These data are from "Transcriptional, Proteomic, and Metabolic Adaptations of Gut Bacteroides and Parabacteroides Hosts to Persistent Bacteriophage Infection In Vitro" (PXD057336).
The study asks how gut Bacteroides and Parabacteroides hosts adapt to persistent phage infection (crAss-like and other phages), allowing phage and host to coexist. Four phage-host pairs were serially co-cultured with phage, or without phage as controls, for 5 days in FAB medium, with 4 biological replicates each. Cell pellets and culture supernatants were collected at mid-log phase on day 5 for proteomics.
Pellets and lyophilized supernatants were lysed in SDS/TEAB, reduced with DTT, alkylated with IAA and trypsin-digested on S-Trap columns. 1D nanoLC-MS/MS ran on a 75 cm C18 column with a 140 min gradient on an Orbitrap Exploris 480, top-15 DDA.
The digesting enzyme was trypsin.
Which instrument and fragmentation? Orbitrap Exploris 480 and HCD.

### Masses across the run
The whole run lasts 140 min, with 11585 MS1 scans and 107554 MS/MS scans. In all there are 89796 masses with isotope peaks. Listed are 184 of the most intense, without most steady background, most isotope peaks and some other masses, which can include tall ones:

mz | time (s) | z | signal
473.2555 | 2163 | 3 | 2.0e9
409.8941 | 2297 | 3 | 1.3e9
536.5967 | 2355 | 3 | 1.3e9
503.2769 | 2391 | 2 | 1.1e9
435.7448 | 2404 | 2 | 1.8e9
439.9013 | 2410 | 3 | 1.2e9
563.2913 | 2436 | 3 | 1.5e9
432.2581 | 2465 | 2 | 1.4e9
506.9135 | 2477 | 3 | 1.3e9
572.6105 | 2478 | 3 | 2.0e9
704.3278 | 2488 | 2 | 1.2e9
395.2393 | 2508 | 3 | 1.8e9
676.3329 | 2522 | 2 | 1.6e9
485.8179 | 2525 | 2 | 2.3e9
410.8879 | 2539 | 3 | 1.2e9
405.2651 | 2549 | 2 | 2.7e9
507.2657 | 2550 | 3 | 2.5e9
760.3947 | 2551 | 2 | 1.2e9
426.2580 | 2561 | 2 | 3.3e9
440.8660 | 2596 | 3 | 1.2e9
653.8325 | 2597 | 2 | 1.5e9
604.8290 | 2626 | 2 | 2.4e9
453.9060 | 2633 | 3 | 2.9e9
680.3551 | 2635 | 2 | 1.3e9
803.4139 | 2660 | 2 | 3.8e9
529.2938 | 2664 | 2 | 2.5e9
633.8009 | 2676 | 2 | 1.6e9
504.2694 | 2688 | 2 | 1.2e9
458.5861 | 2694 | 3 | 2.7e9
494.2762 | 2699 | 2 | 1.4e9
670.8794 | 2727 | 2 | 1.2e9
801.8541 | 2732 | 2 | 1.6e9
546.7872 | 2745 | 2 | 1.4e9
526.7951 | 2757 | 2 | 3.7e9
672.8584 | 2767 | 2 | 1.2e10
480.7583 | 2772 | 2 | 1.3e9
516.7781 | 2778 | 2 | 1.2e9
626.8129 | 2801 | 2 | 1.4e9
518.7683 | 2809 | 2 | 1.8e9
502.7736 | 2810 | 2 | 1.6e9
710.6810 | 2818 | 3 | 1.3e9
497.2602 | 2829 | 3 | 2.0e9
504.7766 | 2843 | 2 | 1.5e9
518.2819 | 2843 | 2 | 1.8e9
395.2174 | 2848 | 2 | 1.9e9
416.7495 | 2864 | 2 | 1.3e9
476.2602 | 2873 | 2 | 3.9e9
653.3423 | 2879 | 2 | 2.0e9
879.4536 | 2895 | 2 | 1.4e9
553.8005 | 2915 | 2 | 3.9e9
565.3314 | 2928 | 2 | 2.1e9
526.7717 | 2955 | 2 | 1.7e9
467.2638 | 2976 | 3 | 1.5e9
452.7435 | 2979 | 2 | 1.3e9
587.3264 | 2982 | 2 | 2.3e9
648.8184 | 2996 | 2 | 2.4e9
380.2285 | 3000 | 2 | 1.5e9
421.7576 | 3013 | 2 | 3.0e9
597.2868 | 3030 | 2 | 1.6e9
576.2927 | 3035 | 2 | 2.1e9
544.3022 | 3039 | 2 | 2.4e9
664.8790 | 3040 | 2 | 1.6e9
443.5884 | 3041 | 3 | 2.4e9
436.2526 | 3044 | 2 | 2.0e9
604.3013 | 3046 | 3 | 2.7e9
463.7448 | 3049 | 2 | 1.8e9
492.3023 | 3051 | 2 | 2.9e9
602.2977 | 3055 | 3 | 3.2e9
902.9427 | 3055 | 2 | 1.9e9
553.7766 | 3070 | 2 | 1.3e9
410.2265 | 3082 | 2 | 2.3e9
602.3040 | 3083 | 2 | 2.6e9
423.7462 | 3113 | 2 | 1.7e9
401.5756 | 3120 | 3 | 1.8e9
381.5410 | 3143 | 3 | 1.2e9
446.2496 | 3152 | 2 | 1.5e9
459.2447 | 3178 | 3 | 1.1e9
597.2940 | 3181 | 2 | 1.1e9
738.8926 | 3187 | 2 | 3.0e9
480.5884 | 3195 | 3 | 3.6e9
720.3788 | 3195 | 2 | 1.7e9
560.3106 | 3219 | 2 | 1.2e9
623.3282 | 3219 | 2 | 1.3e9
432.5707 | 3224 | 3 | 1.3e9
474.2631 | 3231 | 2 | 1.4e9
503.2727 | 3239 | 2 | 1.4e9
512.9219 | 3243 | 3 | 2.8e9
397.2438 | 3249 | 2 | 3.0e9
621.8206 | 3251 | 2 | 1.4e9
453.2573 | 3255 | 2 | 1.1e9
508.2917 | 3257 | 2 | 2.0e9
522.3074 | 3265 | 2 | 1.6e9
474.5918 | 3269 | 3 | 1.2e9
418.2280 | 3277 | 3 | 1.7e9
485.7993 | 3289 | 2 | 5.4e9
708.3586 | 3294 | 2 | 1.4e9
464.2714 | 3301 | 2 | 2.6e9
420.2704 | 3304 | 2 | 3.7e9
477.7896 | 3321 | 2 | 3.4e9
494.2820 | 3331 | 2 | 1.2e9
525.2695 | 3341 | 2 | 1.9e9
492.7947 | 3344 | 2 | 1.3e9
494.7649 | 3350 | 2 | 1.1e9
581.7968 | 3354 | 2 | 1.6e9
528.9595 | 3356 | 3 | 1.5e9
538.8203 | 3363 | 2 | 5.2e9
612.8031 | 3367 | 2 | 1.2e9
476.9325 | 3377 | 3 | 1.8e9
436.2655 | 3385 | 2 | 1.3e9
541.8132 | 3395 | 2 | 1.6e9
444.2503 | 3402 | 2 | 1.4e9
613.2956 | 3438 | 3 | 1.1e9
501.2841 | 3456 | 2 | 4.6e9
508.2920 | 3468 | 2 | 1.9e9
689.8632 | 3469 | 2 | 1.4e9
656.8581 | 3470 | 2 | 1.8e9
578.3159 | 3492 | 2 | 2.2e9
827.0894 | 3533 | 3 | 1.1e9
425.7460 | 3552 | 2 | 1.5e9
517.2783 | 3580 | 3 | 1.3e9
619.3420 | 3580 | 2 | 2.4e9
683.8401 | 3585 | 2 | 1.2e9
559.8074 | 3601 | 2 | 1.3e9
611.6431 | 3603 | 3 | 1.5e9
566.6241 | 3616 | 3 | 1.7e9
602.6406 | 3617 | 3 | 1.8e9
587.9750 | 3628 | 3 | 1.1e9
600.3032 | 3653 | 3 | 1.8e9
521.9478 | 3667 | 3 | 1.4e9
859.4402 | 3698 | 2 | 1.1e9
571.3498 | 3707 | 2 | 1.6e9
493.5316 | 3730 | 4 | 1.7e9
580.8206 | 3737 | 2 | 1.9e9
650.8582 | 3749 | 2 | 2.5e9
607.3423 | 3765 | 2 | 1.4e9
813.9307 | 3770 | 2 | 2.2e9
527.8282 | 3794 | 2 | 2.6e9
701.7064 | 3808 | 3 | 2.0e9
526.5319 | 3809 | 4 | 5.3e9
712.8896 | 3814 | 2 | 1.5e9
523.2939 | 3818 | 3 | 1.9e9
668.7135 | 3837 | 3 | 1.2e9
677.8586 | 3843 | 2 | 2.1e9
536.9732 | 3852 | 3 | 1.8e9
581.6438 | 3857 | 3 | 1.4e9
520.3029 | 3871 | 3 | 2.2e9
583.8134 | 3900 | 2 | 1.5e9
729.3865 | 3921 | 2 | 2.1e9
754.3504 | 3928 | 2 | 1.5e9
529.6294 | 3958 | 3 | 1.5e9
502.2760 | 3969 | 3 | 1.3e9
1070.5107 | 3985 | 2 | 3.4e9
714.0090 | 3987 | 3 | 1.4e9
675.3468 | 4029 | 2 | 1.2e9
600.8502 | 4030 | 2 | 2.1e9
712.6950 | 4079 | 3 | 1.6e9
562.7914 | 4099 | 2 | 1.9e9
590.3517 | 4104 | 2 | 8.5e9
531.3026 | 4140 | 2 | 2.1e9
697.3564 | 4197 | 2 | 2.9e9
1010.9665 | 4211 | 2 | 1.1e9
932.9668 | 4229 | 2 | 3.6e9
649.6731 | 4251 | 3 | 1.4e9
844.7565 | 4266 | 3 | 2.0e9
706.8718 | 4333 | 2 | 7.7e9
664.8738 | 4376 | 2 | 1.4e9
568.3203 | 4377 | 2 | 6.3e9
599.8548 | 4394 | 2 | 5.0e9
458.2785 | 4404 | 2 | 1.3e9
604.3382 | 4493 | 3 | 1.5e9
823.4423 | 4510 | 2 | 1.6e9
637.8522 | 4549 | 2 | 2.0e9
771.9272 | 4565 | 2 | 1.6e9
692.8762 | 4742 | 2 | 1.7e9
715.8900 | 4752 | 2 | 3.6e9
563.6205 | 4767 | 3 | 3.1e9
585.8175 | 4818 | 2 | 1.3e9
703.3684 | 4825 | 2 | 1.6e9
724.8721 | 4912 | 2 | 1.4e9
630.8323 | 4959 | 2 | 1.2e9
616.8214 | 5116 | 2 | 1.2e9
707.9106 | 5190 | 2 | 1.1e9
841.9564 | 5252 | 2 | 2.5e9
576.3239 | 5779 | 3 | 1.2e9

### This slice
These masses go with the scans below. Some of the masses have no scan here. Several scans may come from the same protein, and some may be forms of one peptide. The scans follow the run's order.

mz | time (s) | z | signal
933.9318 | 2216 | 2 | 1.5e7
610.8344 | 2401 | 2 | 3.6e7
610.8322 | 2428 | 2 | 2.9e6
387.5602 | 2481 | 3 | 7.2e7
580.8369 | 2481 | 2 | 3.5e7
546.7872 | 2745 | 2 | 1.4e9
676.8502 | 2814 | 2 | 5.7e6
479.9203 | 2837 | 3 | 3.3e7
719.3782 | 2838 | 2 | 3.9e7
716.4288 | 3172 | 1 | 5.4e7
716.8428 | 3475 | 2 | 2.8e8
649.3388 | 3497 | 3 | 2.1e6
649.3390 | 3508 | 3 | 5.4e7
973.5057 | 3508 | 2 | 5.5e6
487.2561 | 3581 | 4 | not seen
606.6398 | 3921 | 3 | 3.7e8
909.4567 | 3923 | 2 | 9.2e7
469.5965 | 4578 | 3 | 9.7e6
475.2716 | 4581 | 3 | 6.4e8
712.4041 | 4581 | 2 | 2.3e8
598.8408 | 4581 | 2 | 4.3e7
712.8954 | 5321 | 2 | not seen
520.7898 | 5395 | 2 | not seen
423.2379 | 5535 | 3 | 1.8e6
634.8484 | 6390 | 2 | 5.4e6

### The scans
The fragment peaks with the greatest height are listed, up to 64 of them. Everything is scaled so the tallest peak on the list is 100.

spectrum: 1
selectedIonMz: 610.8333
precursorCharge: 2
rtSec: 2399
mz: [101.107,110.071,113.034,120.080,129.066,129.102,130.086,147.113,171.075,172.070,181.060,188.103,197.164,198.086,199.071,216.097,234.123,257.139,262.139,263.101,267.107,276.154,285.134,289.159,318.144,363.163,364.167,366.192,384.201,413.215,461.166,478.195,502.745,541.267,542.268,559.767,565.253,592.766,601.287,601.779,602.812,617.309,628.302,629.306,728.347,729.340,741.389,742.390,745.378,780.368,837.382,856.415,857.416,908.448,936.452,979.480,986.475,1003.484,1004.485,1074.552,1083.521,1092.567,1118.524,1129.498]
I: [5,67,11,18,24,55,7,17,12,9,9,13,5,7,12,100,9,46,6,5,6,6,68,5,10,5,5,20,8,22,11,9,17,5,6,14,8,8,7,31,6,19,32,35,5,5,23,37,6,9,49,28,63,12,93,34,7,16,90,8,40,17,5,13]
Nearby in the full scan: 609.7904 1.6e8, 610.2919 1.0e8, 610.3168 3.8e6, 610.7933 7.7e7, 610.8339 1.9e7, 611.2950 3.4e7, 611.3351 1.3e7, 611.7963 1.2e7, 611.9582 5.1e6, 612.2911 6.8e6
What each peak is: y(1) 147.113, y(2) 262.139, y(7) 745.378, y(8) 908.448, y(9) 979.480, y(10) 1092.567, b(10) 1074.552, y(1)-H2O 129.102, y(1)-NH3 130.086, y(7)-NH3 728.347, a(1) 101.107
Call: KLAYQAGNIDK [low] or KLAYQAGNLDK [low]
The I/L forms fit the peaks equally well.
From: Tetratricopeptide repeat protein (DWX27_16610, A0A412P5Y6, Bacteroides intestinalis)

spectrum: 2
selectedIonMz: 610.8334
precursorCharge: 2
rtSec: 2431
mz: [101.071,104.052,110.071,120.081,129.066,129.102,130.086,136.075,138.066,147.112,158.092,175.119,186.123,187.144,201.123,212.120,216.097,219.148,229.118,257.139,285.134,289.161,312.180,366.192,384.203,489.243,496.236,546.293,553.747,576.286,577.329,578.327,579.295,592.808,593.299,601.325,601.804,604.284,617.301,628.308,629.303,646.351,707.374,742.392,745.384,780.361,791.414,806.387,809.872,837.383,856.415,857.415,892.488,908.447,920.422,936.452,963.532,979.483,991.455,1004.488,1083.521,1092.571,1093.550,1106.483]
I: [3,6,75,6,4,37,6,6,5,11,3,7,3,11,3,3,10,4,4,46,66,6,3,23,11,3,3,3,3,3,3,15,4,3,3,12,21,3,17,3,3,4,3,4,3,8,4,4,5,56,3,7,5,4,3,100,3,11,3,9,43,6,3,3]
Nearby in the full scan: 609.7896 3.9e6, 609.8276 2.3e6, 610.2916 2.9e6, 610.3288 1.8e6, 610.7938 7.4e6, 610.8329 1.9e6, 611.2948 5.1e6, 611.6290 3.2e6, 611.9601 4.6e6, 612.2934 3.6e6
What each peak is: y(1) 147.112, y(5) 546.293, y(7) 745.384, y(8) 908.447, y(9) 979.483, y(10) 1092.571, y(1)-H2O 129.102, y(1)-NH3 130.086, imm. Q 101.071, imm. Y 136.075
Call: KLAYQAGNIDK [low] or KLAYQAGNLDK [low]
The I/L forms fit the peaks equally well.
From: Tetratricopeptide repeat protein (DWX27_16610, A0A412P5Y6, Bacteroides intestinalis)

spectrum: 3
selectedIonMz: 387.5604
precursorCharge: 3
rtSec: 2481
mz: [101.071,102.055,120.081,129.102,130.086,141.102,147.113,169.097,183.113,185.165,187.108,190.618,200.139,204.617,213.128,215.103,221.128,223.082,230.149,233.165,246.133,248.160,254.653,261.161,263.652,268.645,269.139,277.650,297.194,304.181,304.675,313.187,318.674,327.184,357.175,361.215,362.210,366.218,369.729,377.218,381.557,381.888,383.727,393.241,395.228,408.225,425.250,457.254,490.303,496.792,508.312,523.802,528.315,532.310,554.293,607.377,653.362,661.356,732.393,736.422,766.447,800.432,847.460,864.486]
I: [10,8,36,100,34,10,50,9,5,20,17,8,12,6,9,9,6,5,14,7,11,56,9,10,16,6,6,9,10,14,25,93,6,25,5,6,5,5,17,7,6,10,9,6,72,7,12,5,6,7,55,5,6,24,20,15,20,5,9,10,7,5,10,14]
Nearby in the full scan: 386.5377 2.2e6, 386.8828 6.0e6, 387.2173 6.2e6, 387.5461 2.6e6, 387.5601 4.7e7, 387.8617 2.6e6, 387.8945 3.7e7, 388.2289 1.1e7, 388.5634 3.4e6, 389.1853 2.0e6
What each peak is: y(1) 147.113, y(2) 248.160, y(3) 395.228, y(4) 508.312, y(5) 607.377, y(6) 736.422, y(7) 864.486, y(8)(2+) 496.792, y(9)(2+) 532.310, b(2) 169.097, b(3) 297.194, b(4) 425.250, b(4)(2+) 213.128, b(5) 554.293, b(5)(2+) 277.650, b(6) 653.362, b(6)(2+) 327.184, b(7) 766.447, b(7)(2+) 383.727, y(1)-H2O 129.102, y(1)-NH3 130.086, y(2)-H2O 230.149, y(3)-H2O 377.218, y(4)-H2O 490.303, y(7)-NH3 847.460, y(9)-NH3(2+) 523.802, b(4)-NH3 408.225, b(4)-NH3(2+) 204.617, b(5)-H2O(2+) 268.645, b(5)-NH3(2+) 269.139, b(6)-NH3(2+) 318.674, a(2) 141.102, precursor-H2O(3+) 381.557, precursor-NH3(3+) 381.888, internal AK 200.139, internal IF-CO 233.165, internal IF 261.161, internal QEV 357.175, imm. Q 101.071, imm. E 102.055, imm. F 120.081
Call: PAKQEVIFTK [high]
From: Tetratricopeptide repeat protein (DWX27_16610, A0A412P5Y6, Bacteroides intestinalis)

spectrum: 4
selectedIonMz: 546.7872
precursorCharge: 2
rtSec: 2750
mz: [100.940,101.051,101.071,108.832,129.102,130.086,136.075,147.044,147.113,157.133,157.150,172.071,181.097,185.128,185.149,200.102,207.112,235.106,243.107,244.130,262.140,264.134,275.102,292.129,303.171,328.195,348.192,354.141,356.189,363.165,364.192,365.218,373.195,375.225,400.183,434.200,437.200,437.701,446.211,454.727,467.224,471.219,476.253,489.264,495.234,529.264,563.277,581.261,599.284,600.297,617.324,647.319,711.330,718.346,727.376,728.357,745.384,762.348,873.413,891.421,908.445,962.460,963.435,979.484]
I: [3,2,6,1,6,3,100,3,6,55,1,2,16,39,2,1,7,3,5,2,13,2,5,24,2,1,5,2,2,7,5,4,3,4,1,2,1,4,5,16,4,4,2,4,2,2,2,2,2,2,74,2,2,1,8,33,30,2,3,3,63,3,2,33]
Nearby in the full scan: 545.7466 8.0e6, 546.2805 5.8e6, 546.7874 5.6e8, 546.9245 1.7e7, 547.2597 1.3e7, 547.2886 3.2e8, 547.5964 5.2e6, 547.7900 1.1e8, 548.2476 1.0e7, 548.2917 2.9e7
What each peak is: y(1) 147.113, y(2) 262.140, y(3) 375.225, y(4) 489.264, y(6) 617.324, y(7) 745.384, y(7)(2+) 373.195, y(8) 908.445, y(8)(2+) 454.727, y(9) 979.484, b(2) 185.128, b(3) 348.192, b(4) 476.253, b(7) 718.346, y(1)-H2O 129.102, y(1)-NH3 130.086, y(2)-H2O 244.130, y(5)-NH3 529.264, y(6)-NH3 600.297, y(7)-H2O 727.376, y(7)-NH3 728.357, y(7)-H2O(2+) 364.192, y(8)-NH3 891.421, y(8)-NH3(2+) 446.211, y(9)-NH3 962.460, a(2) 157.133, internal GN 172.071, internal QA 200.102, internal AY-CO 207.112, internal AY 235.106, internal AGN 243.107, internal YQ-CO 264.134, internal YQ 292.129, internal AGNL 356.189, internal AYQ 363.165, internal GNLD 400.183, internal AYQA 434.200, imm. Q 101.071, imm. Y 136.075
Call: LAYQAGNLDK [low] or LAYQAGNIDK [low]
The I/L forms fit the peaks equally well.
From: Tetratricopeptide repeat protein (DWX27_16610, A0A412P5Y6, Bacteroides intestinalis)

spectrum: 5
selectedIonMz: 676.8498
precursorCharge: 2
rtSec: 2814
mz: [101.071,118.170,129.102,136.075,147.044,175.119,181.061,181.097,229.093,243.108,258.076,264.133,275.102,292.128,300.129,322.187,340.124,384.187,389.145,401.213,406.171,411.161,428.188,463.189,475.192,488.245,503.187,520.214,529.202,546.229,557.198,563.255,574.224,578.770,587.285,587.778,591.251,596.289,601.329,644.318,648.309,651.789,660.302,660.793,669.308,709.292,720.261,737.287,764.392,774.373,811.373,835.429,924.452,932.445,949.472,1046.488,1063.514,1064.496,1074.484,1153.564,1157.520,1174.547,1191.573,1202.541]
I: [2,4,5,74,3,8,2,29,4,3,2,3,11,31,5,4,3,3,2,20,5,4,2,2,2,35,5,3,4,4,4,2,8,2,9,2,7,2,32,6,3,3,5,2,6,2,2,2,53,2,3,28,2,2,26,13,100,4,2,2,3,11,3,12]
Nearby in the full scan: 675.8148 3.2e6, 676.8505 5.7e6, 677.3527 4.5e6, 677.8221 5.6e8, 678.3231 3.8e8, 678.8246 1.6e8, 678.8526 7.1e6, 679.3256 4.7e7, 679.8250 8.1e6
What each peak is: y(1) 175.119, y(2) 322.187, y(5) 648.309, y(6) 811.373, y(7) 924.452, y(9) 1153.564, imm. Q 101.071, imm. Y 136.075
Call: KATQIYPNDFR [medium]
From: Tetratricopeptide repeat protein (DWX27_16610, A0A412P5Y6, Bacteroides intestinalis), if the peptide is right

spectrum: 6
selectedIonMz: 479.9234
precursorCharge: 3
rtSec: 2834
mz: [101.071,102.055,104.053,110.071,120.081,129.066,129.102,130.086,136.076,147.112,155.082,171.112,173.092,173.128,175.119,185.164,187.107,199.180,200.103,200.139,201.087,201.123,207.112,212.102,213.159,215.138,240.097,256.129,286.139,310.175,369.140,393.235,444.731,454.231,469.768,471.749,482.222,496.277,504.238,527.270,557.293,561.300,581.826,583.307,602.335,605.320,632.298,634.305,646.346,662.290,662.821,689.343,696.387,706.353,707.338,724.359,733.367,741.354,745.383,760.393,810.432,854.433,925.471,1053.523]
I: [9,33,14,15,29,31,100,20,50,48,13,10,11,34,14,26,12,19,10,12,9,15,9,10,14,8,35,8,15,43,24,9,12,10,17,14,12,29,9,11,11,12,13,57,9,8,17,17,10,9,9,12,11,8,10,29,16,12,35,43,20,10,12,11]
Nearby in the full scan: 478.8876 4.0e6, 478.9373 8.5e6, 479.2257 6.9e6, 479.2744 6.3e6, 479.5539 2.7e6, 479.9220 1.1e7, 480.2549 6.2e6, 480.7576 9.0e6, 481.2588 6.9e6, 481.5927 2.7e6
What each peak is: y(1) 147.112, y(2) 310.175, y(4) 496.277, y(5) 583.307, y(6) 696.387, y(7) 810.432, y(8)(2+) 469.768, b(8)(2+) 471.749, y(1)-H2O 129.102, y(1)-NH3 130.086, y(10)-H2O(2+) 581.826, y(11)-NH3(2+) 646.346, b(2)-H2O 240.097, b(3)-H2O 369.140, b(4)-H2O 482.222, b(6)-H2O 724.359, a(1) 102.055, imm. Q 101.071, imm. Y 136.076
Call: EQEIKNISSVYK [high]
From: Tetratricopeptide repeat protein (DWX27_16610, A0A412P5Y6, Bacteroides intestinalis)
Probable second peptide in the scan: LGDVGAAIQEHAEK/3 at m/z 479.92, with b(2) 171.112, b(3) 286.139, y(6) 741.354, y(7) 854.433, y(8) 925.471, y(10) 1053.523

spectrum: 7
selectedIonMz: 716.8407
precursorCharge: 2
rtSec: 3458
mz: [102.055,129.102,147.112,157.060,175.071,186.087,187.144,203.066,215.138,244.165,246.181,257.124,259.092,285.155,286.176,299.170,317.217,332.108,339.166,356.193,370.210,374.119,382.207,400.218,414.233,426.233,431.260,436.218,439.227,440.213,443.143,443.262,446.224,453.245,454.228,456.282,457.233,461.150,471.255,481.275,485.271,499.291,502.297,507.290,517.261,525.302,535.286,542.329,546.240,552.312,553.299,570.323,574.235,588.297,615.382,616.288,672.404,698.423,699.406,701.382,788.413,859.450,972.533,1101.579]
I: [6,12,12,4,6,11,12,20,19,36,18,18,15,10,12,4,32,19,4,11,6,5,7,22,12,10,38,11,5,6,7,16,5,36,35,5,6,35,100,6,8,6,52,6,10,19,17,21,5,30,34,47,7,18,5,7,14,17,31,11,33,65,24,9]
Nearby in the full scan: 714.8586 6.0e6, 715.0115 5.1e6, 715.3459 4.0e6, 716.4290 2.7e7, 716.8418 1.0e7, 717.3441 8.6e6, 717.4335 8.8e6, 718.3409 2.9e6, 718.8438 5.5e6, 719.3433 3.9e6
What each peak is: y(1) 147.112, y(2) 244.165, y(4) 446.224, y(5) 517.261, y(6) 588.297, y(7) 701.382, y(8) 788.413, y(9) 859.450, y(10) 972.533, y(11) 1101.579, b(2) 203.066, b(3) 332.108, b(4) 461.150, b(5) 574.235, y(1)-H2O 129.102, b(4)-H2O 443.143, a(2) 175.071, a(5) 546.240, internal DEE 374.119, imm. E 102.055
Call: SDEEIASLAASDPK [high]
From: Tetratricopeptide repeat protein (DWX27_16610, A0A412P5Y6, Bacteroides intestinalis)

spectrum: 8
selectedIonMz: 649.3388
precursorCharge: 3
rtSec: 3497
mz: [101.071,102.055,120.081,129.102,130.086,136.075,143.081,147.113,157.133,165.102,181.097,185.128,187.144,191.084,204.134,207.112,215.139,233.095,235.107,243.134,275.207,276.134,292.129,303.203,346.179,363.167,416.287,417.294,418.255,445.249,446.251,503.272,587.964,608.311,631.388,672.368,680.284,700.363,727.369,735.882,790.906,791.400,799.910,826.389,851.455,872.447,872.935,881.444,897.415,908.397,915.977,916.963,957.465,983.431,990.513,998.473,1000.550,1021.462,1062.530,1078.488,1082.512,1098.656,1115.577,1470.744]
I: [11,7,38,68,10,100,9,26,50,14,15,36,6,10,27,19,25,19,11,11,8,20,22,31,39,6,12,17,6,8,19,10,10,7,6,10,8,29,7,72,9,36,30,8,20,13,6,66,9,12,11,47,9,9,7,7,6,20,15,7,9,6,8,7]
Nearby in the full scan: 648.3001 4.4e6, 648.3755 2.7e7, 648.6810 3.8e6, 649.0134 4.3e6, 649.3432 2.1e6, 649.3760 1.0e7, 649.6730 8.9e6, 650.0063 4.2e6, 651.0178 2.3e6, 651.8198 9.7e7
What each peak is: y(1) 147.113, y(2) 275.207, y(5) 672.368, y(7) 872.447, y(8) 1000.550, y(9) 1115.577, y(12)(2+) 700.363, y(13) 1470.744, y(13)(2+) 735.882, y(14)(2+) 799.910, y(15)(2+) 881.444, y(15)(3+) 587.964, y(16)(2+) 916.963, b(2) 185.128, y(1)-H2O 129.102, y(1)-NH3 130.086, y(13)-NH3(2+) 727.369, y(14)-H2O(2+) 790.906, y(14)-NH3(2+) 791.400, y(15)-NH3(2+) 872.935, a(2) 157.133, internal AY-CO 207.112, internal AY 235.107, internal YQ 292.129, internal AYQ 363.167, imm. Q 101.071, imm. E 102.055, imm. F 120.081, imm. Y 136.075
Call: LAYQAGNLDKAESYFKK [low] or LAYQAGNIDKAESYFKK [low]
The I/L forms fit the peaks equally well.
From: Tetratricopeptide repeat protein (DWX27_16610, A0A412P5Y6, Bacteroides intestinalis)

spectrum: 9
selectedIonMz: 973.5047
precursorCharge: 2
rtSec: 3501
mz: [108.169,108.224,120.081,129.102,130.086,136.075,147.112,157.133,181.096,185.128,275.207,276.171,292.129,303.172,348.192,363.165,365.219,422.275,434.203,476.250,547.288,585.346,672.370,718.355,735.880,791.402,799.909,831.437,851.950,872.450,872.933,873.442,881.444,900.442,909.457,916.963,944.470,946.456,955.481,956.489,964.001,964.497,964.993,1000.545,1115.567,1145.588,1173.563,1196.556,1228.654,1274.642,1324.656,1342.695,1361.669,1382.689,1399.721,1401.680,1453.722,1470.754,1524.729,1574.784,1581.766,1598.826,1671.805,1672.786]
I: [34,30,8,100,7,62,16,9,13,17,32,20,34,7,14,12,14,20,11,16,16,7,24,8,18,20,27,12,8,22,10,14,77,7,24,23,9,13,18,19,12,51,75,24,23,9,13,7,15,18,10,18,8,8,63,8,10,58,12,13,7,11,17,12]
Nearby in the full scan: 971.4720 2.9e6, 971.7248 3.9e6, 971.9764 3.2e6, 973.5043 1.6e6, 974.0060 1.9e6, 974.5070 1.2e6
What each peak is: y(1) 147.112, y(2) 275.207, y(3) 422.275, y(4) 585.346, y(5) 672.370, y(7) 872.450, y(8) 1000.545, y(9) 1115.567, y(10) 1228.654, y(11) 1342.695, y(12) 1399.721, y(13) 1470.754, y(13)(2+) 735.880, y(14) 1598.826, y(14)(2+) 799.909, y(15)(2+) 881.444, y(16)(2+) 916.963, b(2) 185.128, b(3) 348.192, b(4) 476.250, b(5) 547.288, b(7) 718.355, b(8) 831.437, b(9) 946.456, b(11) 1145.588, b(12) 1274.642, b(13) 1361.669, b(14) 1524.729, b(15) 1671.805, b(16)(2+) 900.442, y(1)-H2O 129.102, y(1)-NH3 130.086, y(12)-NH3 1382.689, y(13)-NH3 1453.722, y(14)-NH3(2+) 791.402, y(15)-NH3(2+) 872.933, a(2) 157.133, precursor-H2O(2+) 964.497, precursor-NH3(2+) 964.993, internal FK 276.171, internal YQ 292.129, internal AYQ 363.165, internal AYQA 434.203, imm. F 120.081, imm. Y 136.075, y(15)-NH3(2+) isotope 873.442
Call: LAYQAGNLDKAESYFKK [low] or LAYQAGNIDKAESYFKK [low]
The I/L forms fit the peaks equally well.
From: Tetratricopeptide repeat protein (DWX27_16610, A0A412P5Y6, Bacteroides intestinalis)

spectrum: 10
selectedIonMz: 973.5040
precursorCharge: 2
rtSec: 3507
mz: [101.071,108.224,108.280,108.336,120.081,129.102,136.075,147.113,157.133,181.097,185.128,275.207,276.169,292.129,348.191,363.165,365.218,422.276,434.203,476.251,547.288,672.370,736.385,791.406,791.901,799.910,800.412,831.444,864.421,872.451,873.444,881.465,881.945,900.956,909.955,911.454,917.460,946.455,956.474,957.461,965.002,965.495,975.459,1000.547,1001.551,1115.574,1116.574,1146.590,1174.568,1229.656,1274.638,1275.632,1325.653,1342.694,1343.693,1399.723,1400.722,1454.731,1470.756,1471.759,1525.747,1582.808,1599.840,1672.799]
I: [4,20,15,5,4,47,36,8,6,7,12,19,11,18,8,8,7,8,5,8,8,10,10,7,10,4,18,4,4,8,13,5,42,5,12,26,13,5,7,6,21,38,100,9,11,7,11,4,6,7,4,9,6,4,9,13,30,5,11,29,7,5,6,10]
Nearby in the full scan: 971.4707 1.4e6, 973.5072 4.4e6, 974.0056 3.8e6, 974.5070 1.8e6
What each peak is: y(1) 147.113, y(2) 275.207, y(3) 422.276, y(5) 672.370, y(7) 872.451, y(8) 1000.547, y(9) 1115.574, y(11) 1342.694, y(12) 1399.723, y(13) 1470.756, y(14)(2+) 799.910, b(2) 185.128, b(3) 348.191, b(4) 476.251, b(5) 547.288, b(9) 946.455, b(12) 1274.638, y(1)-H2O 129.102, y(14)-NH3(2+) 791.406, a(2) 157.133, internal AYQ 363.165, internal AYQA 434.203, imm. Q 101.071, imm. F 120.081, imm. Y 136.075, y(14)-NH3(2+) isotope 791.901
Call: LAYQAGNLDKAESYFKK [low] or LAYQAGNIDKAESYFKK [low]
The I/L forms fit the peaks equally well.
From: Tetratricopeptide repeat protein (DWX27_16610, A0A412P5Y6, Bacteroides intestinalis)

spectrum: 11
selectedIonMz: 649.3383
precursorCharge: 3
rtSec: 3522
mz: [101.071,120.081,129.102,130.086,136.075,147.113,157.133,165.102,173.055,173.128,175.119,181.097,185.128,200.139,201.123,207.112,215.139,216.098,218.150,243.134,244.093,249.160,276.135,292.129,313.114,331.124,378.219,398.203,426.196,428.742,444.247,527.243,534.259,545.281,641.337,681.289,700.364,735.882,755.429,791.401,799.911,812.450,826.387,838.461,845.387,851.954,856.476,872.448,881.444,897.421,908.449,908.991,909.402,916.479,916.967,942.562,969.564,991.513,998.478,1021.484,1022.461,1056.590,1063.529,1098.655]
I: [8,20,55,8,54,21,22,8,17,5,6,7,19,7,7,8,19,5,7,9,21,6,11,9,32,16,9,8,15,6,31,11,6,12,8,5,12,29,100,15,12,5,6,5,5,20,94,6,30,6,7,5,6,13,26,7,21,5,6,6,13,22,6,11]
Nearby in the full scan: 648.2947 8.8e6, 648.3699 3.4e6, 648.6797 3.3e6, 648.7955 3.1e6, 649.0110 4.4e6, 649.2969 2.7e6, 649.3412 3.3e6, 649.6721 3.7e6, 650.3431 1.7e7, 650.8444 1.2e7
What each peak is: y(1) 147.113, y(7) 872.448, y(12)(2+) 700.364, y(13)(2+) 735.882, y(14)(2+) 799.911, y(15)(2+) 881.444, y(16)(2+) 916.967, b(2) 185.128, y(1)-H2O 129.102, y(1)-NH3 130.086, y(14)-NH3(2+) 791.401, y(16)-NH3(2+) 908.449, a(2) 157.133, imm. Q 101.071, imm. F 120.081, imm. Y 136.075
Call: LAYQAGNLDKAESYFKK [low] or LAYQAGNIDKAESYFKK [low]
The I/L forms fit the peaks equally well.
From: Tetratricopeptide repeat protein (DWX27_16610, A0A412P5Y6, Bacteroides intestinalis)

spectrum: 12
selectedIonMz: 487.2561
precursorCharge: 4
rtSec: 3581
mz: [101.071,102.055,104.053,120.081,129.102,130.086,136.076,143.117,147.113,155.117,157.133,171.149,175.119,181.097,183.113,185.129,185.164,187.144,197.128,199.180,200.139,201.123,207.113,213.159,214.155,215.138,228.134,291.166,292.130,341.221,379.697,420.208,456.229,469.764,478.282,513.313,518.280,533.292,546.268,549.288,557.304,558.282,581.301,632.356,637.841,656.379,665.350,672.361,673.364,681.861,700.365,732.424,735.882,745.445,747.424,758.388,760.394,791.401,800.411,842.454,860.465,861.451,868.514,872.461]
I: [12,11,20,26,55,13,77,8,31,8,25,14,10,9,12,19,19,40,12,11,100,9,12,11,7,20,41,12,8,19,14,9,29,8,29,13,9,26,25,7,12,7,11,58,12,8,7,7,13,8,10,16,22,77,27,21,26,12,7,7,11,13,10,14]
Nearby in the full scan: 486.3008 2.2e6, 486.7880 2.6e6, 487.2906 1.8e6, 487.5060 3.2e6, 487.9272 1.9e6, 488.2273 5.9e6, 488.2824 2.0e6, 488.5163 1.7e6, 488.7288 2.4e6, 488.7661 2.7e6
What each peak is: y(1) 147.113, y(5) 672.361, y(7) 872.461, y(9)(2+) 558.282, y(12)(2+) 700.365, y(13)(2+) 735.882, b(2) 185.129, y(1)-H2O 129.102, y(1)-NH3 130.086, y(9)-H2O(2+) 549.288, y(14)-NH3(2+) 791.401, a(2) 157.133, imm. Q 101.071, imm. E 102.055, imm. F 120.081, imm. Y 136.076
Call: LAYQAGNLDKAESYFKK [low] or LAYQAGNIDKAESYFKK [low]
The I/L forms fit the peaks equally well.
From: Tetratricopeptide repeat protein (DWX27_16610, A0A412P5Y6, Bacteroides intestinalis)
Probable second peptide in the scan: NLLVIESGK/2 at m/z 486.79, with b(2) 228.134, y(3) 291.166, y(4) 420.208, y(5) 533.292, y(6) 632.356, y(7) 745.445

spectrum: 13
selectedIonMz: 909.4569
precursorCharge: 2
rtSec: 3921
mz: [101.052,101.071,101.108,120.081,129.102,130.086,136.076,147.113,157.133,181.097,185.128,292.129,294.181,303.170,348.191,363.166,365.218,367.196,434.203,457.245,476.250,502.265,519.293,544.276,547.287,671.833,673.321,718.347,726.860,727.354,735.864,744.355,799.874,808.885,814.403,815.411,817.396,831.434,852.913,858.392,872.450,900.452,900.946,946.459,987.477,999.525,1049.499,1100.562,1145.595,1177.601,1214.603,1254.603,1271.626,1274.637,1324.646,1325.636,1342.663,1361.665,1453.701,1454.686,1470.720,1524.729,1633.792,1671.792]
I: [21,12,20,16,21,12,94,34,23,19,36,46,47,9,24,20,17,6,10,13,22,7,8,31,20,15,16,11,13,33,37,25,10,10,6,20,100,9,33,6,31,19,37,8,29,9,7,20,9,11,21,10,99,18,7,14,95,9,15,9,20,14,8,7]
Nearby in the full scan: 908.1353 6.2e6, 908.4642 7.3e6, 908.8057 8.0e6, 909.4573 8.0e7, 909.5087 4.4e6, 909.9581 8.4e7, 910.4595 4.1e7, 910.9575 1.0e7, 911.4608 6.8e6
What each peak is: y(1) 147.113, y(2) 294.181, y(3) 457.245, y(4) 544.276, y(5) 673.321, y(6) 744.355, y(7) 872.450, y(8) 987.477, y(9) 1100.562, y(10) 1214.603, y(11) 1271.626, y(12) 1342.663, y(12)(2+) 671.833, y(13) 1470.720, y(13)(2+) 735.864, y(14) 1633.792, y(14)(2+) 817.396, y(15)(2+) 852.913, b(2) 185.128, b(3) 348.191, b(4) 476.250, b(5) 547.287, b(7) 718.347, b(8) 831.434, b(9) 946.459, b(11) 1145.595, b(12) 1274.637, b(13) 1361.665, b(14) 1524.729, b(15) 1671.792, y(1)-H2O 129.102, y(1)-NH3 130.086, y(11)-NH3 1254.603, y(12)-H2O 1324.646, y(12)-NH3 1325.636, y(13)-NH3 1453.701, y(13)-H2O(2+) 726.860, y(13)-NH3(2+) 727.354, y(14)-NH3(2+) 808.885, b(8)-NH3 814.403, a(2) 157.133, a(5) 519.293, precursor-H2O(2+) 900.452, precursor-NH3(2+) 900.946, internal YQ 292.129, internal AYQ 363.166, internal AYQA 434.203, imm. Q 101.071, imm. K 101.108, imm. F 120.081, imm. Y 136.076
Call: LAYQAGNLDKAESYFK [low] or LAYQAGNIDKAESYFK [low]
The I/L forms fit the peaks equally well.
From: Tetratricopeptide repeat protein (DWX27_16610, A0A412P5Y6, Bacteroides intestinalis)

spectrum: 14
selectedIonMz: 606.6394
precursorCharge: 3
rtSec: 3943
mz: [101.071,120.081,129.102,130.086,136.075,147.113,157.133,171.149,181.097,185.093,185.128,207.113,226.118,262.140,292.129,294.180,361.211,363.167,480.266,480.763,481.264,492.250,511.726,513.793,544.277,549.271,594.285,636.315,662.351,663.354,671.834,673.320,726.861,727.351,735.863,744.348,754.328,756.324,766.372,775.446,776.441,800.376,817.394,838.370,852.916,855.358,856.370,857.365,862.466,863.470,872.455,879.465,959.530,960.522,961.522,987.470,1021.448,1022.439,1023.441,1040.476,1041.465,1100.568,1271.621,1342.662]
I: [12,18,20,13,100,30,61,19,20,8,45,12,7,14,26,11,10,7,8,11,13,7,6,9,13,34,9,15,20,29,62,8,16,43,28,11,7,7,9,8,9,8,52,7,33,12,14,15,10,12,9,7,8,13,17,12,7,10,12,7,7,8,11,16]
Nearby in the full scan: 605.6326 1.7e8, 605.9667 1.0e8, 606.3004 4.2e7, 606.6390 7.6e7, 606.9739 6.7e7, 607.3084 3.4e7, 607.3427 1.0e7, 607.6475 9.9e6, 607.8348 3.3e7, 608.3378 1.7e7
What each peak is: y(1) 147.113, y(2) 294.180, y(4) 544.277, y(5) 673.320, y(6) 744.348, y(7) 872.455, y(8) 987.470, y(9) 1100.568, y(11) 1271.621, y(11)(2+) 636.315, y(12) 1342.662, y(12)(2+) 671.834, y(13)(2+) 735.863, y(14)(2+) 817.394, y(15)(2+) 852.916, b(2) 185.128, y(1)-H2O 129.102, y(1)-NH3 130.086, y(13)-H2O(2+) 726.861, y(13)-NH3(2+) 727.351, a(2) 157.133, internal YQ 292.129, internal AYQ 363.167, imm. Q 101.071, imm. F 120.081, imm. Y 136.075
Call: LAYQAGNLDKAESYFK [low] or LAYQAGNIDKAESYFK [low]
The I/L forms fit the peaks equally well.
From: Tetratricopeptide repeat protein (DWX27_16610, A0A412P5Y6, Bacteroides intestinalis)
Probable second peptide in the scan: VVEHEC(cam)TPSILGMVDK/3 at m/z 605.30, with y(2) 262.140, y(4) 492.250, y(5) 549.271, b(5) 594.285, y(6) 662.351, y(8) 862.466

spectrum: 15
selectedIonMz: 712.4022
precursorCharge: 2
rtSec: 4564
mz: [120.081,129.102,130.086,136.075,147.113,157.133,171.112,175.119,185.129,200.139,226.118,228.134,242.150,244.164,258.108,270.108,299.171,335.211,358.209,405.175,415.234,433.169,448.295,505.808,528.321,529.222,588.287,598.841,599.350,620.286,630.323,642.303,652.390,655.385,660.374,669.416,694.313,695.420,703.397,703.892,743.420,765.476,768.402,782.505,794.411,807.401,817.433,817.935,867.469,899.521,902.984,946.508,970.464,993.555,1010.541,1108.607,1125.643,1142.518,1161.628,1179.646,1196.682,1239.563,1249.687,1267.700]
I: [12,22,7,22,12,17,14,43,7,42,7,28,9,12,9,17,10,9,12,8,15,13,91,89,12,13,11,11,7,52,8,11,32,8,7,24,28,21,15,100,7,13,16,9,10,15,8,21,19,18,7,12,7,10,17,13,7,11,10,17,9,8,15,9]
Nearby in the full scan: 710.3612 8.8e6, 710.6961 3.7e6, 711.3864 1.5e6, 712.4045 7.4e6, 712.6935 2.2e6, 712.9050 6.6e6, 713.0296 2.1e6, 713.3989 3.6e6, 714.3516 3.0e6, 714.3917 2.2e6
What each peak is: y(1) 175.119, y(5) 669.416, y(6) 782.505, y(7)(2+) 448.295, y(8)(2+) 505.808, y(9) 1125.643, y(10) 1196.682, y(10)(2+) 598.841, y(11)(2+) 655.385, b(2) 228.134, b(3) 299.171, b(5) 529.222, b(6) 642.303, b(11) 1249.687, y(5)-NH3 652.390, y(6)-NH3 765.476, y(9)-NH3 1108.607, y(10)-NH3 1179.646, a(2) 200.139, precursor-H2O(2+) 703.397, precursor-NH3(2+) 703.892, internal PQ 226.118, internal QL 242.150
Call: NLADDILPQLRR [high]
From: Tetratricopeptide repeat protein (DWX27_16610, A0A412P5Y6, Bacteroides intestinalis)
Probable second peptide in the scan: ALPGDYIATM(ox)EAR/2 at m/z 712.35, with b(2) 185.129, y(7) 807.401, y(8) 970.464, y(10) 1142.518, y(11) 1239.563

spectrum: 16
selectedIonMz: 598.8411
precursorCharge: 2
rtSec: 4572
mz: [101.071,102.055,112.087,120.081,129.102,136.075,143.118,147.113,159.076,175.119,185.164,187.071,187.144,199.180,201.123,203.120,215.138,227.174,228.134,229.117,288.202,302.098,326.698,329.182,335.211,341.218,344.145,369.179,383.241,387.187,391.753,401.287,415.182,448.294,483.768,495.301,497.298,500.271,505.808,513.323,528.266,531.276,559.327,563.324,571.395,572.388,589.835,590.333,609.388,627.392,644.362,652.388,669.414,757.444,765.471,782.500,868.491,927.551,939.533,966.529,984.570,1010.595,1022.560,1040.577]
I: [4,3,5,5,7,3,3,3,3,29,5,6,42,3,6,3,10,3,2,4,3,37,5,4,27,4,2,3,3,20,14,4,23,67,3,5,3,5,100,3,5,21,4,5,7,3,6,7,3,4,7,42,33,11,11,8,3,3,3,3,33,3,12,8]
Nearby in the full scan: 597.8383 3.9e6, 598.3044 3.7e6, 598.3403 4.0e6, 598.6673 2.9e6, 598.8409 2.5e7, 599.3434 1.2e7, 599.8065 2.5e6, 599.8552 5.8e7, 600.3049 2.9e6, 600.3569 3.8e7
Relative to scan 15, this peptide measures about 227.12 Da lighter. The two peak together, so the shorter may have broken off the longer in the ion source. Shared peaks include scan 15's y(1), y(5), y(6), y(7)(2+) and y(8)(2+). Shifted by that mass: scan 15's b(5) to 302.098 (b(3) here), b(6) to 415.182 (b(4) here), b(11) to 1022.560 (b(9) here).
What each peak is: y(1) 175.119, y(5) 669.414, y(5)(2+) 335.211, y(6) 782.500, y(6)(2+) 391.753, y(7)(2+) 448.294, y(8)(2+) 505.808, y(9)(2+) 563.324, b(2) 187.071, b(3) 302.098, b(4) 415.182, b(5) 528.266, b(9) 1022.560, y(5)-NH3 652.388, y(5)-NH3(2+) 326.698, y(6)-NH3 765.471, y(6)-NH3(2+) 383.241, y(8)-NH3(2+) 497.298, a(2) 159.076, a(4) 387.187, a(5) 500.271, precursor-H2O(2+) 589.835, internal IL-CO 199.180, internal DI-CO 201.123, internal IL 227.174, internal DI 229.117, internal DDI 344.145, internal PQLR 495.301, imm. Q 101.071, imm. R-NH3 112.087, precursor-H2O(2+) isotope 590.333
Call: ADDILPQLRR [high]
From: Tetratricopeptide repeat protein (DWX27_16610, A0A412P5Y6, Bacteroides intestinalis)

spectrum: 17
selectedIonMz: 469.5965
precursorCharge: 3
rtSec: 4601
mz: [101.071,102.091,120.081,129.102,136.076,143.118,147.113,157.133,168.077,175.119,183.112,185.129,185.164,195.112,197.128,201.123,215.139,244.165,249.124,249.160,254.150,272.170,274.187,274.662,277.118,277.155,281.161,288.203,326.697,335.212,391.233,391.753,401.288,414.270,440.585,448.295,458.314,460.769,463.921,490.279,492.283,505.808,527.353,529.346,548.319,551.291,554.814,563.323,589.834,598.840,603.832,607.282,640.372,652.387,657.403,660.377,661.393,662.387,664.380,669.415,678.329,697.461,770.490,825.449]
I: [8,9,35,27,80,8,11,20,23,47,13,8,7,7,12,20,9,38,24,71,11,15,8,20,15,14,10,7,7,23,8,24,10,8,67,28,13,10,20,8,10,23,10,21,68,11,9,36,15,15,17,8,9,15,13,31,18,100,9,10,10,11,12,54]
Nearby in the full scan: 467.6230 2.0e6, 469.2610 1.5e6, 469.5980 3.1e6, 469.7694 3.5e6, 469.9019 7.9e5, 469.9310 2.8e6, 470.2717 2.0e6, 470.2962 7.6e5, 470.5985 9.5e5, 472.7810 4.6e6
Compared with scan 15, this peptide measures about 17.02 Da lighter. Recurring here: that scan's y(1), y(5), y(7)(2+), y(8)(2+) and y(10)(2+).
What each peak is: y(1) 175.119, y(5) 669.415, y(5)(2+) 335.212, y(6)(2+) 391.753, y(7)(2+) 448.295, y(8)(2+) 505.808, y(9)(2+) 563.323, y(10)(2+) 598.840, y(5)-NH3 652.387, y(5)-NH3(2+) 326.697, y(9)-NH3(2+) 554.814, y(10)-H2O(2+) 589.834, a(2) 183.112, a(3) 254.150, precursor-NH3(3+) 463.921, imm. Q 101.071
Call: N(-nh3)LADDILPQLRR [medium]
From: Tetratricopeptide repeat protein (DWX27_16610, A0A412P5Y6, Bacteroides intestinalis), if the peptide is right

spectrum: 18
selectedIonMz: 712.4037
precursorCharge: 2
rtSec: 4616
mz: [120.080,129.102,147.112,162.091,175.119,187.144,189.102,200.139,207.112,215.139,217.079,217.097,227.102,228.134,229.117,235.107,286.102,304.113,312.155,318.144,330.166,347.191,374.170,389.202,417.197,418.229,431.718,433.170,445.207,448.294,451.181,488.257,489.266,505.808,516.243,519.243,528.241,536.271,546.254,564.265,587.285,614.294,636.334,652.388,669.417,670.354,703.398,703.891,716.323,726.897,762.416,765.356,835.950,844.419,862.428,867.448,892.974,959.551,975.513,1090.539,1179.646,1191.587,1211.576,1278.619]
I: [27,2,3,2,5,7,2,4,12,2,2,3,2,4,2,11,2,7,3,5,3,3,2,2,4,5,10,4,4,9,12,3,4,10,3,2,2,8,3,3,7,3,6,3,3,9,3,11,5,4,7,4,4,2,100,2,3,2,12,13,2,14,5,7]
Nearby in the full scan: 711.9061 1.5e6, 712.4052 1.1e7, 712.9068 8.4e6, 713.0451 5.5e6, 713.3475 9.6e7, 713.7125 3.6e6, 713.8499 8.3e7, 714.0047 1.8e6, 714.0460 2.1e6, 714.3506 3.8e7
The same precursor as scan 15. Shared peaks include that scan's b(2), y(1), y(5), y(7)(2+) and y(8)(2+).
What each peak is: y(1) 175.119, y(5) 669.417, y(7)(2+) 448.294, y(8)(2+) 505.808, b(2) 228.134, y(5)-NH3 652.388, y(10)-NH3 1179.646, a(2) 200.139, precursor-H2O(2+) 703.398, precursor-NH3(2+) 703.891
Call: NLADDILPQLRR [fairly high]
From: Tetratricopeptide repeat protein (DWX27_16610, A0A412P5Y6, Bacteroides intestinalis)
Probable second peptide in the scan: FSTDLPEFAAAEK/2 at m/z 713.35, with y(1) 147.112, b(2) 235.107, y(3) 347.191, y(4) 418.229, b(4) 451.181, y(5) 489.266, b(5) 564.265, y(6) 636.334, y(8) 862.428, y(9) 975.513, y(10) 1090.539, y(11) 1191.587, y(12) 1278.619

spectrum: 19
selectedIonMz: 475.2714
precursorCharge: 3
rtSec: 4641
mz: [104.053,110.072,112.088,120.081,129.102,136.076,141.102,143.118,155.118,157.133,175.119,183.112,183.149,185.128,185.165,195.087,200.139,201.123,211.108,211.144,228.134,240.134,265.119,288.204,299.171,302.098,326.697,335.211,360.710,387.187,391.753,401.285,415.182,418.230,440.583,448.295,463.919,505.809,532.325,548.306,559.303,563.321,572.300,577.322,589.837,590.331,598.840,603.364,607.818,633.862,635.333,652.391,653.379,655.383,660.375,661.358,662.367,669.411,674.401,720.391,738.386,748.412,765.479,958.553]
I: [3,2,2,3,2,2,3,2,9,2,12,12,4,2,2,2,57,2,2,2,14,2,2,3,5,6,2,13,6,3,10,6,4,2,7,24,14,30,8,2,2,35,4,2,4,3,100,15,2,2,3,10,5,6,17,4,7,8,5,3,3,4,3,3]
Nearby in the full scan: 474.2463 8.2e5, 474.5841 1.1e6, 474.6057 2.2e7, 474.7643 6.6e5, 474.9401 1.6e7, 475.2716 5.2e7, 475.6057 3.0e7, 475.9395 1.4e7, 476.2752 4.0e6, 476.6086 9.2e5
Same neutral mass as scan 18, at another charge and at about the same time. Shared peaks include scan 18's b(2), y(1), y(5), y(7)(2+) and y(8)(2+).
What each peak is: y(1) 175.119, y(5) 669.411, y(5)(2+) 335.211, y(6)(2+) 391.753, y(7)(2+) 448.295, y(8)(2+) 505.809, y(9)(2+) 563.321, y(10)(2+) 598.840, y(11)(2+) 655.383, b(2) 228.134, b(3) 299.171, y(5)-NH3 652.391, y(5)-NH3(2+) 326.697, y(10)-H2O(2+) 589.837, y(10)-NH3(2+) 590.331, b(2)-NH3 211.108, a(2) 200.139, internal LA-CO 157.133, internal LP-CO 183.149, internal LA 185.128, internal LP 211.144, internal ADD 302.098, internal LADD 415.182, imm. R-NH3 112.088
Call: NLADDILPQLRR [high]
From: Tetratricopeptide repeat protein (DWX27_16610, A0A412P5Y6, Bacteroides intestinalis)
Probable second peptide in the scan: VGIGHGNLAAMLLR/3 at m/z 474.61, with y(2) 288.204, y(3) 401.285, y(4) 532.325, y(5) 603.364, y(6) 674.401, b(8) 748.412, y(9) 958.553

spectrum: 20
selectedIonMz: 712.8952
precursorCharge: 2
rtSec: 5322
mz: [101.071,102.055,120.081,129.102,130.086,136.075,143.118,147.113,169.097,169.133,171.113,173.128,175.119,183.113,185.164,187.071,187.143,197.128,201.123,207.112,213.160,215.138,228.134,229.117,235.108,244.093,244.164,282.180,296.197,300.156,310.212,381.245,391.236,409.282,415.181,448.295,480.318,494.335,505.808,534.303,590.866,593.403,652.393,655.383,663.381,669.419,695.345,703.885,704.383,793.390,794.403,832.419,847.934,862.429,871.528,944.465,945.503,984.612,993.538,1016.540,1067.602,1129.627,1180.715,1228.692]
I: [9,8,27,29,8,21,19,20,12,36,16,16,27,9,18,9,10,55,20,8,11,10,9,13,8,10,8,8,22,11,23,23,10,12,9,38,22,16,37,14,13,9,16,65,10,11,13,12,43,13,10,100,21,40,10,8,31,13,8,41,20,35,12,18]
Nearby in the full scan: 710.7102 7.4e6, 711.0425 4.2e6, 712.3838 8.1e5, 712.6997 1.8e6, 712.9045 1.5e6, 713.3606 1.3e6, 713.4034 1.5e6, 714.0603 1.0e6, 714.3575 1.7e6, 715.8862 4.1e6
Relative to scan 18, the neutral mass is about 0.98 Da heavier. Shared peaks include scan 18's y(1), y(5), y(7)(2+) and y(8)(2+). Moved by the same mass: scan 18's b(2) to 229.117.
What each peak is: y(1) 175.119, y(5) 669.419, y(7)(2+) 448.295, y(8)(2+) 505.808, y(11)(2+) 655.383, b(2) 229.117, b(3) 300.156, b(4) 415.181, y(5)-NH3 652.393, a(2) 201.123, precursor-H2O(2+) 703.885, precursor-NH3(2+) 704.383, imm. Q 101.071
Call: N(deam)LADDILPQLRR [high]
From: Tetratricopeptide repeat protein (DWX27_16610, A0A412P5Y6, Bacteroides intestinalis)

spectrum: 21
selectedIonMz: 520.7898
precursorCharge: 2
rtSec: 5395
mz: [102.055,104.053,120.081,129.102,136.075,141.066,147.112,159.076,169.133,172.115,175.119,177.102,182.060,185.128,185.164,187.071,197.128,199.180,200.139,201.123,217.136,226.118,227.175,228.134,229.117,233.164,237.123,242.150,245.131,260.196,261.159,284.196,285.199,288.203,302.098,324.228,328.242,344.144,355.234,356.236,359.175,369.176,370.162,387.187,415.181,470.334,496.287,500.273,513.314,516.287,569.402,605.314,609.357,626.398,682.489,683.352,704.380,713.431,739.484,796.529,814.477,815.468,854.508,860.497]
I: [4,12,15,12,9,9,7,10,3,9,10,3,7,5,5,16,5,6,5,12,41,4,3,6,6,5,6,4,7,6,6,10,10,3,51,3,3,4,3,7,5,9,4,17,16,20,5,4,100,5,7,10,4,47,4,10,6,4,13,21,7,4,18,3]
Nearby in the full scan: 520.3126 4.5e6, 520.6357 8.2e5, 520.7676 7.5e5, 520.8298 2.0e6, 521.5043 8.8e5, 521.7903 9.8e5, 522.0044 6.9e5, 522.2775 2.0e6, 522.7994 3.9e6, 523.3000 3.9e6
Compared with scan 16, the neutral mass is about 156.10 Da lighter. The peaks in common include scan 16's b(2), b(3), b(4) and y(1). Shifted by that mass: scan 16's y(5) to 513.314 (y(4) here), y(6) to 626.398 (y(5) here).
What each peak is: y(1) 175.119, y(2) 288.203, y(4) 513.314, y(5) 626.398, y(6) 739.484, y(7) 854.508, b(2) 187.071, b(3) 302.098, b(4) 415.181, y(4)-NH3 496.287, a(2) 159.076, a(4) 387.187, internal IL-CO 199.180, internal DI-CO 201.123, internal PQ 226.118, internal IL 227.175, internal DI 229.117, internal QL 242.150, internal ILP 324.228, internal DDI 344.144
Call: ADDILPQLR [high]
From: Tetratricopeptide repeat protein (DWX27_16610, A0A412P5Y6, Bacteroides intestinalis)

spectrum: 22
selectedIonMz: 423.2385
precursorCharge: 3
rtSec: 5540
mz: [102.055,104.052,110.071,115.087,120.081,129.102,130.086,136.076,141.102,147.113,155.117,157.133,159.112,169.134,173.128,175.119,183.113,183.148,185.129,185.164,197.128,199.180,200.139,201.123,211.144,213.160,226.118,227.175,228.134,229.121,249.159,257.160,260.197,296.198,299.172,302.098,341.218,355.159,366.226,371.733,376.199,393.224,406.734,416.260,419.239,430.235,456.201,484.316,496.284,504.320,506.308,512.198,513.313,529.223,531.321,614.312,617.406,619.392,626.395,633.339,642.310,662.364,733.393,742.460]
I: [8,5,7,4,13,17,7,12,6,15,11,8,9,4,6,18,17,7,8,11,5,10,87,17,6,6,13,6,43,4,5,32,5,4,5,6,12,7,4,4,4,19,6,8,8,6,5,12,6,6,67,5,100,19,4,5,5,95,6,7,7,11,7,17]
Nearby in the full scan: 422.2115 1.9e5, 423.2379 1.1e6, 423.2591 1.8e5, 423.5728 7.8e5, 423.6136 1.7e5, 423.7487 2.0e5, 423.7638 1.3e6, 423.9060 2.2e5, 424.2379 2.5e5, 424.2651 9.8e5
Relative to scan 15, the neutral mass is about 156.10 Da lighter. Recurring here: scan 15's b(2), b(3), b(5), b(6) and y(1). Moved by the same mass: scan 15's y(5) to 513.313 (y(4) here), y(6) to 626.395 (y(5) here).
What each peak is: y(1) 175.119, y(3) 416.260, y(4) 513.313, y(4)(2+) 257.160, y(5) 626.395, b(2) 228.134, b(3) 299.172, b(5) 529.223, b(6) 642.310, y(4)-NH3 496.284, y(7)-NH3(2+) 419.239, b(5)-NH3 512.198, a(2) 200.139, a(6) 614.312, internal ADD 302.098
Call: NLADDILPQLR [high]
From: Tetratricopeptide repeat protein (DWX27_16610, A0A412P5Y6, Bacteroides intestinalis)
Probable second peptide in the scan: NLILFAR/2 at m/z 423.76, with b(3) 341.218, y(3) 393.224, y(4) 506.308, y(5) 619.392

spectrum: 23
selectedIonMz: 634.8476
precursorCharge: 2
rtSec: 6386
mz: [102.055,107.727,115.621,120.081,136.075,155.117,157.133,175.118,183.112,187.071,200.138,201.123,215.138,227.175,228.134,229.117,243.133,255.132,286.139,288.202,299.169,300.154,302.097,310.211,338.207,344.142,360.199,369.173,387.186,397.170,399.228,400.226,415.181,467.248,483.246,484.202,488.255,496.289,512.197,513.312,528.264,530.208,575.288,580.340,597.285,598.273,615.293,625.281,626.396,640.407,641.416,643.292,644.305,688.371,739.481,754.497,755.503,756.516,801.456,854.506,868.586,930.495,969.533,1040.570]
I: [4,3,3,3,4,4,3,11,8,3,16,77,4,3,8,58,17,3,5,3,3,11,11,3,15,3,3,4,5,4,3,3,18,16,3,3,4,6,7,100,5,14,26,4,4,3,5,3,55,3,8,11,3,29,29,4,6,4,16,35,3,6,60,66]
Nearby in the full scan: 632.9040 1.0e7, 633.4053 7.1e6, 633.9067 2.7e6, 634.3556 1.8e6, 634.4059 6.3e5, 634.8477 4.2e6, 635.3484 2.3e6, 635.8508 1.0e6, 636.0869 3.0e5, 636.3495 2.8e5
Against scan 22, the neutral mass is about 0.99 Da heavier. Shared peaks include that scan's y(1), y(4) and y(5). Moved by the same mass: scan 22's b(2) to 229.117, b(3) to 300.154, b(5) to 530.208, b(6) to 643.292.
What each peak is: y(1) 175.118, y(2) 288.202, y(4) 513.312, y(5) 626.396, y(6) 739.481, y(7) 854.506, y(8) 969.533, y(9) 1040.570, b(2) 229.117, b(3) 300.154, b(4) 415.181, b(5) 530.208, b(6) 643.292, y(4)-NH3 496.289, b(4)-H2O 397.170, b(5)-H2O 512.197, b(6)-H2O 625.281, a(2) 201.123, a(4) 387.186, a(6) 615.293, internal AD 187.071, internal IL 227.175, internal ADD 302.097, internal DDI 344.142
Call: N(deam)LADDILPQLR [high]
From: Tetratricopeptide repeat protein (DWX27_16610, A0A412P5Y6, Bacteroides intestinalis)

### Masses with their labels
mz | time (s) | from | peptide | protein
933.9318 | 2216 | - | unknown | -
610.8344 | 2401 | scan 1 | KLAYQAGNIDK (I or L uncertain) | Tetratricopeptide repeat protein (A0A412P5Y6)
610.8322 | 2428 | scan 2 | KLAYQAGNIDK (I or L uncertain) | Tetratricopeptide repeat protein (A0A412P5Y6)
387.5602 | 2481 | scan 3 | PAKQEVIFTK | Tetratricopeptide repeat protein (A0A412P5Y6)
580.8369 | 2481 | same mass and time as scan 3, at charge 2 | PAKQEVIFTK | Tetratricopeptide repeat protein (A0A412P5Y6)
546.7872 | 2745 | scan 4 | LAYQAGNLDK (I or L uncertain) | Tetratricopeptide repeat protein (A0A412P5Y6)
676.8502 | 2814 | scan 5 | KATQIYPNDFR (uncertain) | Tetratricopeptide repeat protein (A0A412P5Y6), if the peptide is right
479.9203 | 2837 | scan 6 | EQEIKNISSVYK | Tetratricopeptide repeat protein (A0A412P5Y6)
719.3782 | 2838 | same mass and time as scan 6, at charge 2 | EQEIKNISSVYK | Tetratricopeptide repeat protein (A0A412P5Y6)
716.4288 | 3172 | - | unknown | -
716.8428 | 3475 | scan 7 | SDEEIASLAASDPK | Tetratricopeptide repeat protein (A0A412P5Y6)
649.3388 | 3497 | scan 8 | LAYQAGNLDKAESYFKK (I or L uncertain) | Tetratricopeptide repeat protein (A0A412P5Y6)
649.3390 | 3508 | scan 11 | LAYQAGNLDKAESYFKK (I or L uncertain) | Tetratricopeptide repeat protein (A0A412P5Y6)
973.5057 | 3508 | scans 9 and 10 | LAYQAGNLDKAESYFKK (I or L uncertain) | Tetratricopeptide repeat protein (A0A412P5Y6)
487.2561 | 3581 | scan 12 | LAYQAGNLDKAESYFKK (I or L uncertain) | Tetratricopeptide repeat protein (A0A412P5Y6)
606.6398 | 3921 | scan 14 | LAYQAGNLDKAESYFK (I or L uncertain) | Tetratricopeptide repeat protein (A0A412P5Y6)
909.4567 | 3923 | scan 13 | LAYQAGNLDKAESYFK (I or L uncertain) | Tetratricopeptide repeat protein (A0A412P5Y6)
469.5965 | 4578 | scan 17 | N(-nh3)LADDILPQLRR (uncertain) | Tetratricopeptide repeat protein (A0A412P5Y6), if the peptide is right
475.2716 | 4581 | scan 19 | NLADDILPQLRR | Tetratricopeptide repeat protein (A0A412P5Y6)
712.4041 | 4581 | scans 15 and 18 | NLADDILPQLRR | Tetratricopeptide repeat protein (A0A412P5Y6)
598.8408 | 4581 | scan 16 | ADDILPQLRR | Tetratricopeptide repeat protein (A0A412P5Y6)
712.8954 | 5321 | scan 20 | N(deam)LADDILPQLRR | Tetratricopeptide repeat protein (A0A412P5Y6)
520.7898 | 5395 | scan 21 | ADDILPQLR | Tetratricopeptide repeat protein (A0A412P5Y6)
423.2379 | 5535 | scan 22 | NLADDILPQLR | Tetratricopeptide repeat protein (A0A412P5Y6)
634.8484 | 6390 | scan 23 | N(deam)LADDILPQLR | Tetratricopeptide repeat protein (A0A412P5Y6)

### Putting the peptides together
- Scans 1, 2, 3, 4, 6, 7, 8, 9, 10, 11, 12, 13, 14, 15, 16, 18, 19, 20, 21, 22 and 23: 11 peptides of Tetratricopeptide repeat protein (DWX27_16610, A0A412P5Y6, Bacteroides intestinalis). These scans cover residues 303-326, 339-352, 369-378 and 395-412 of its 563 residues. Scans 5 and 17 may belong here too.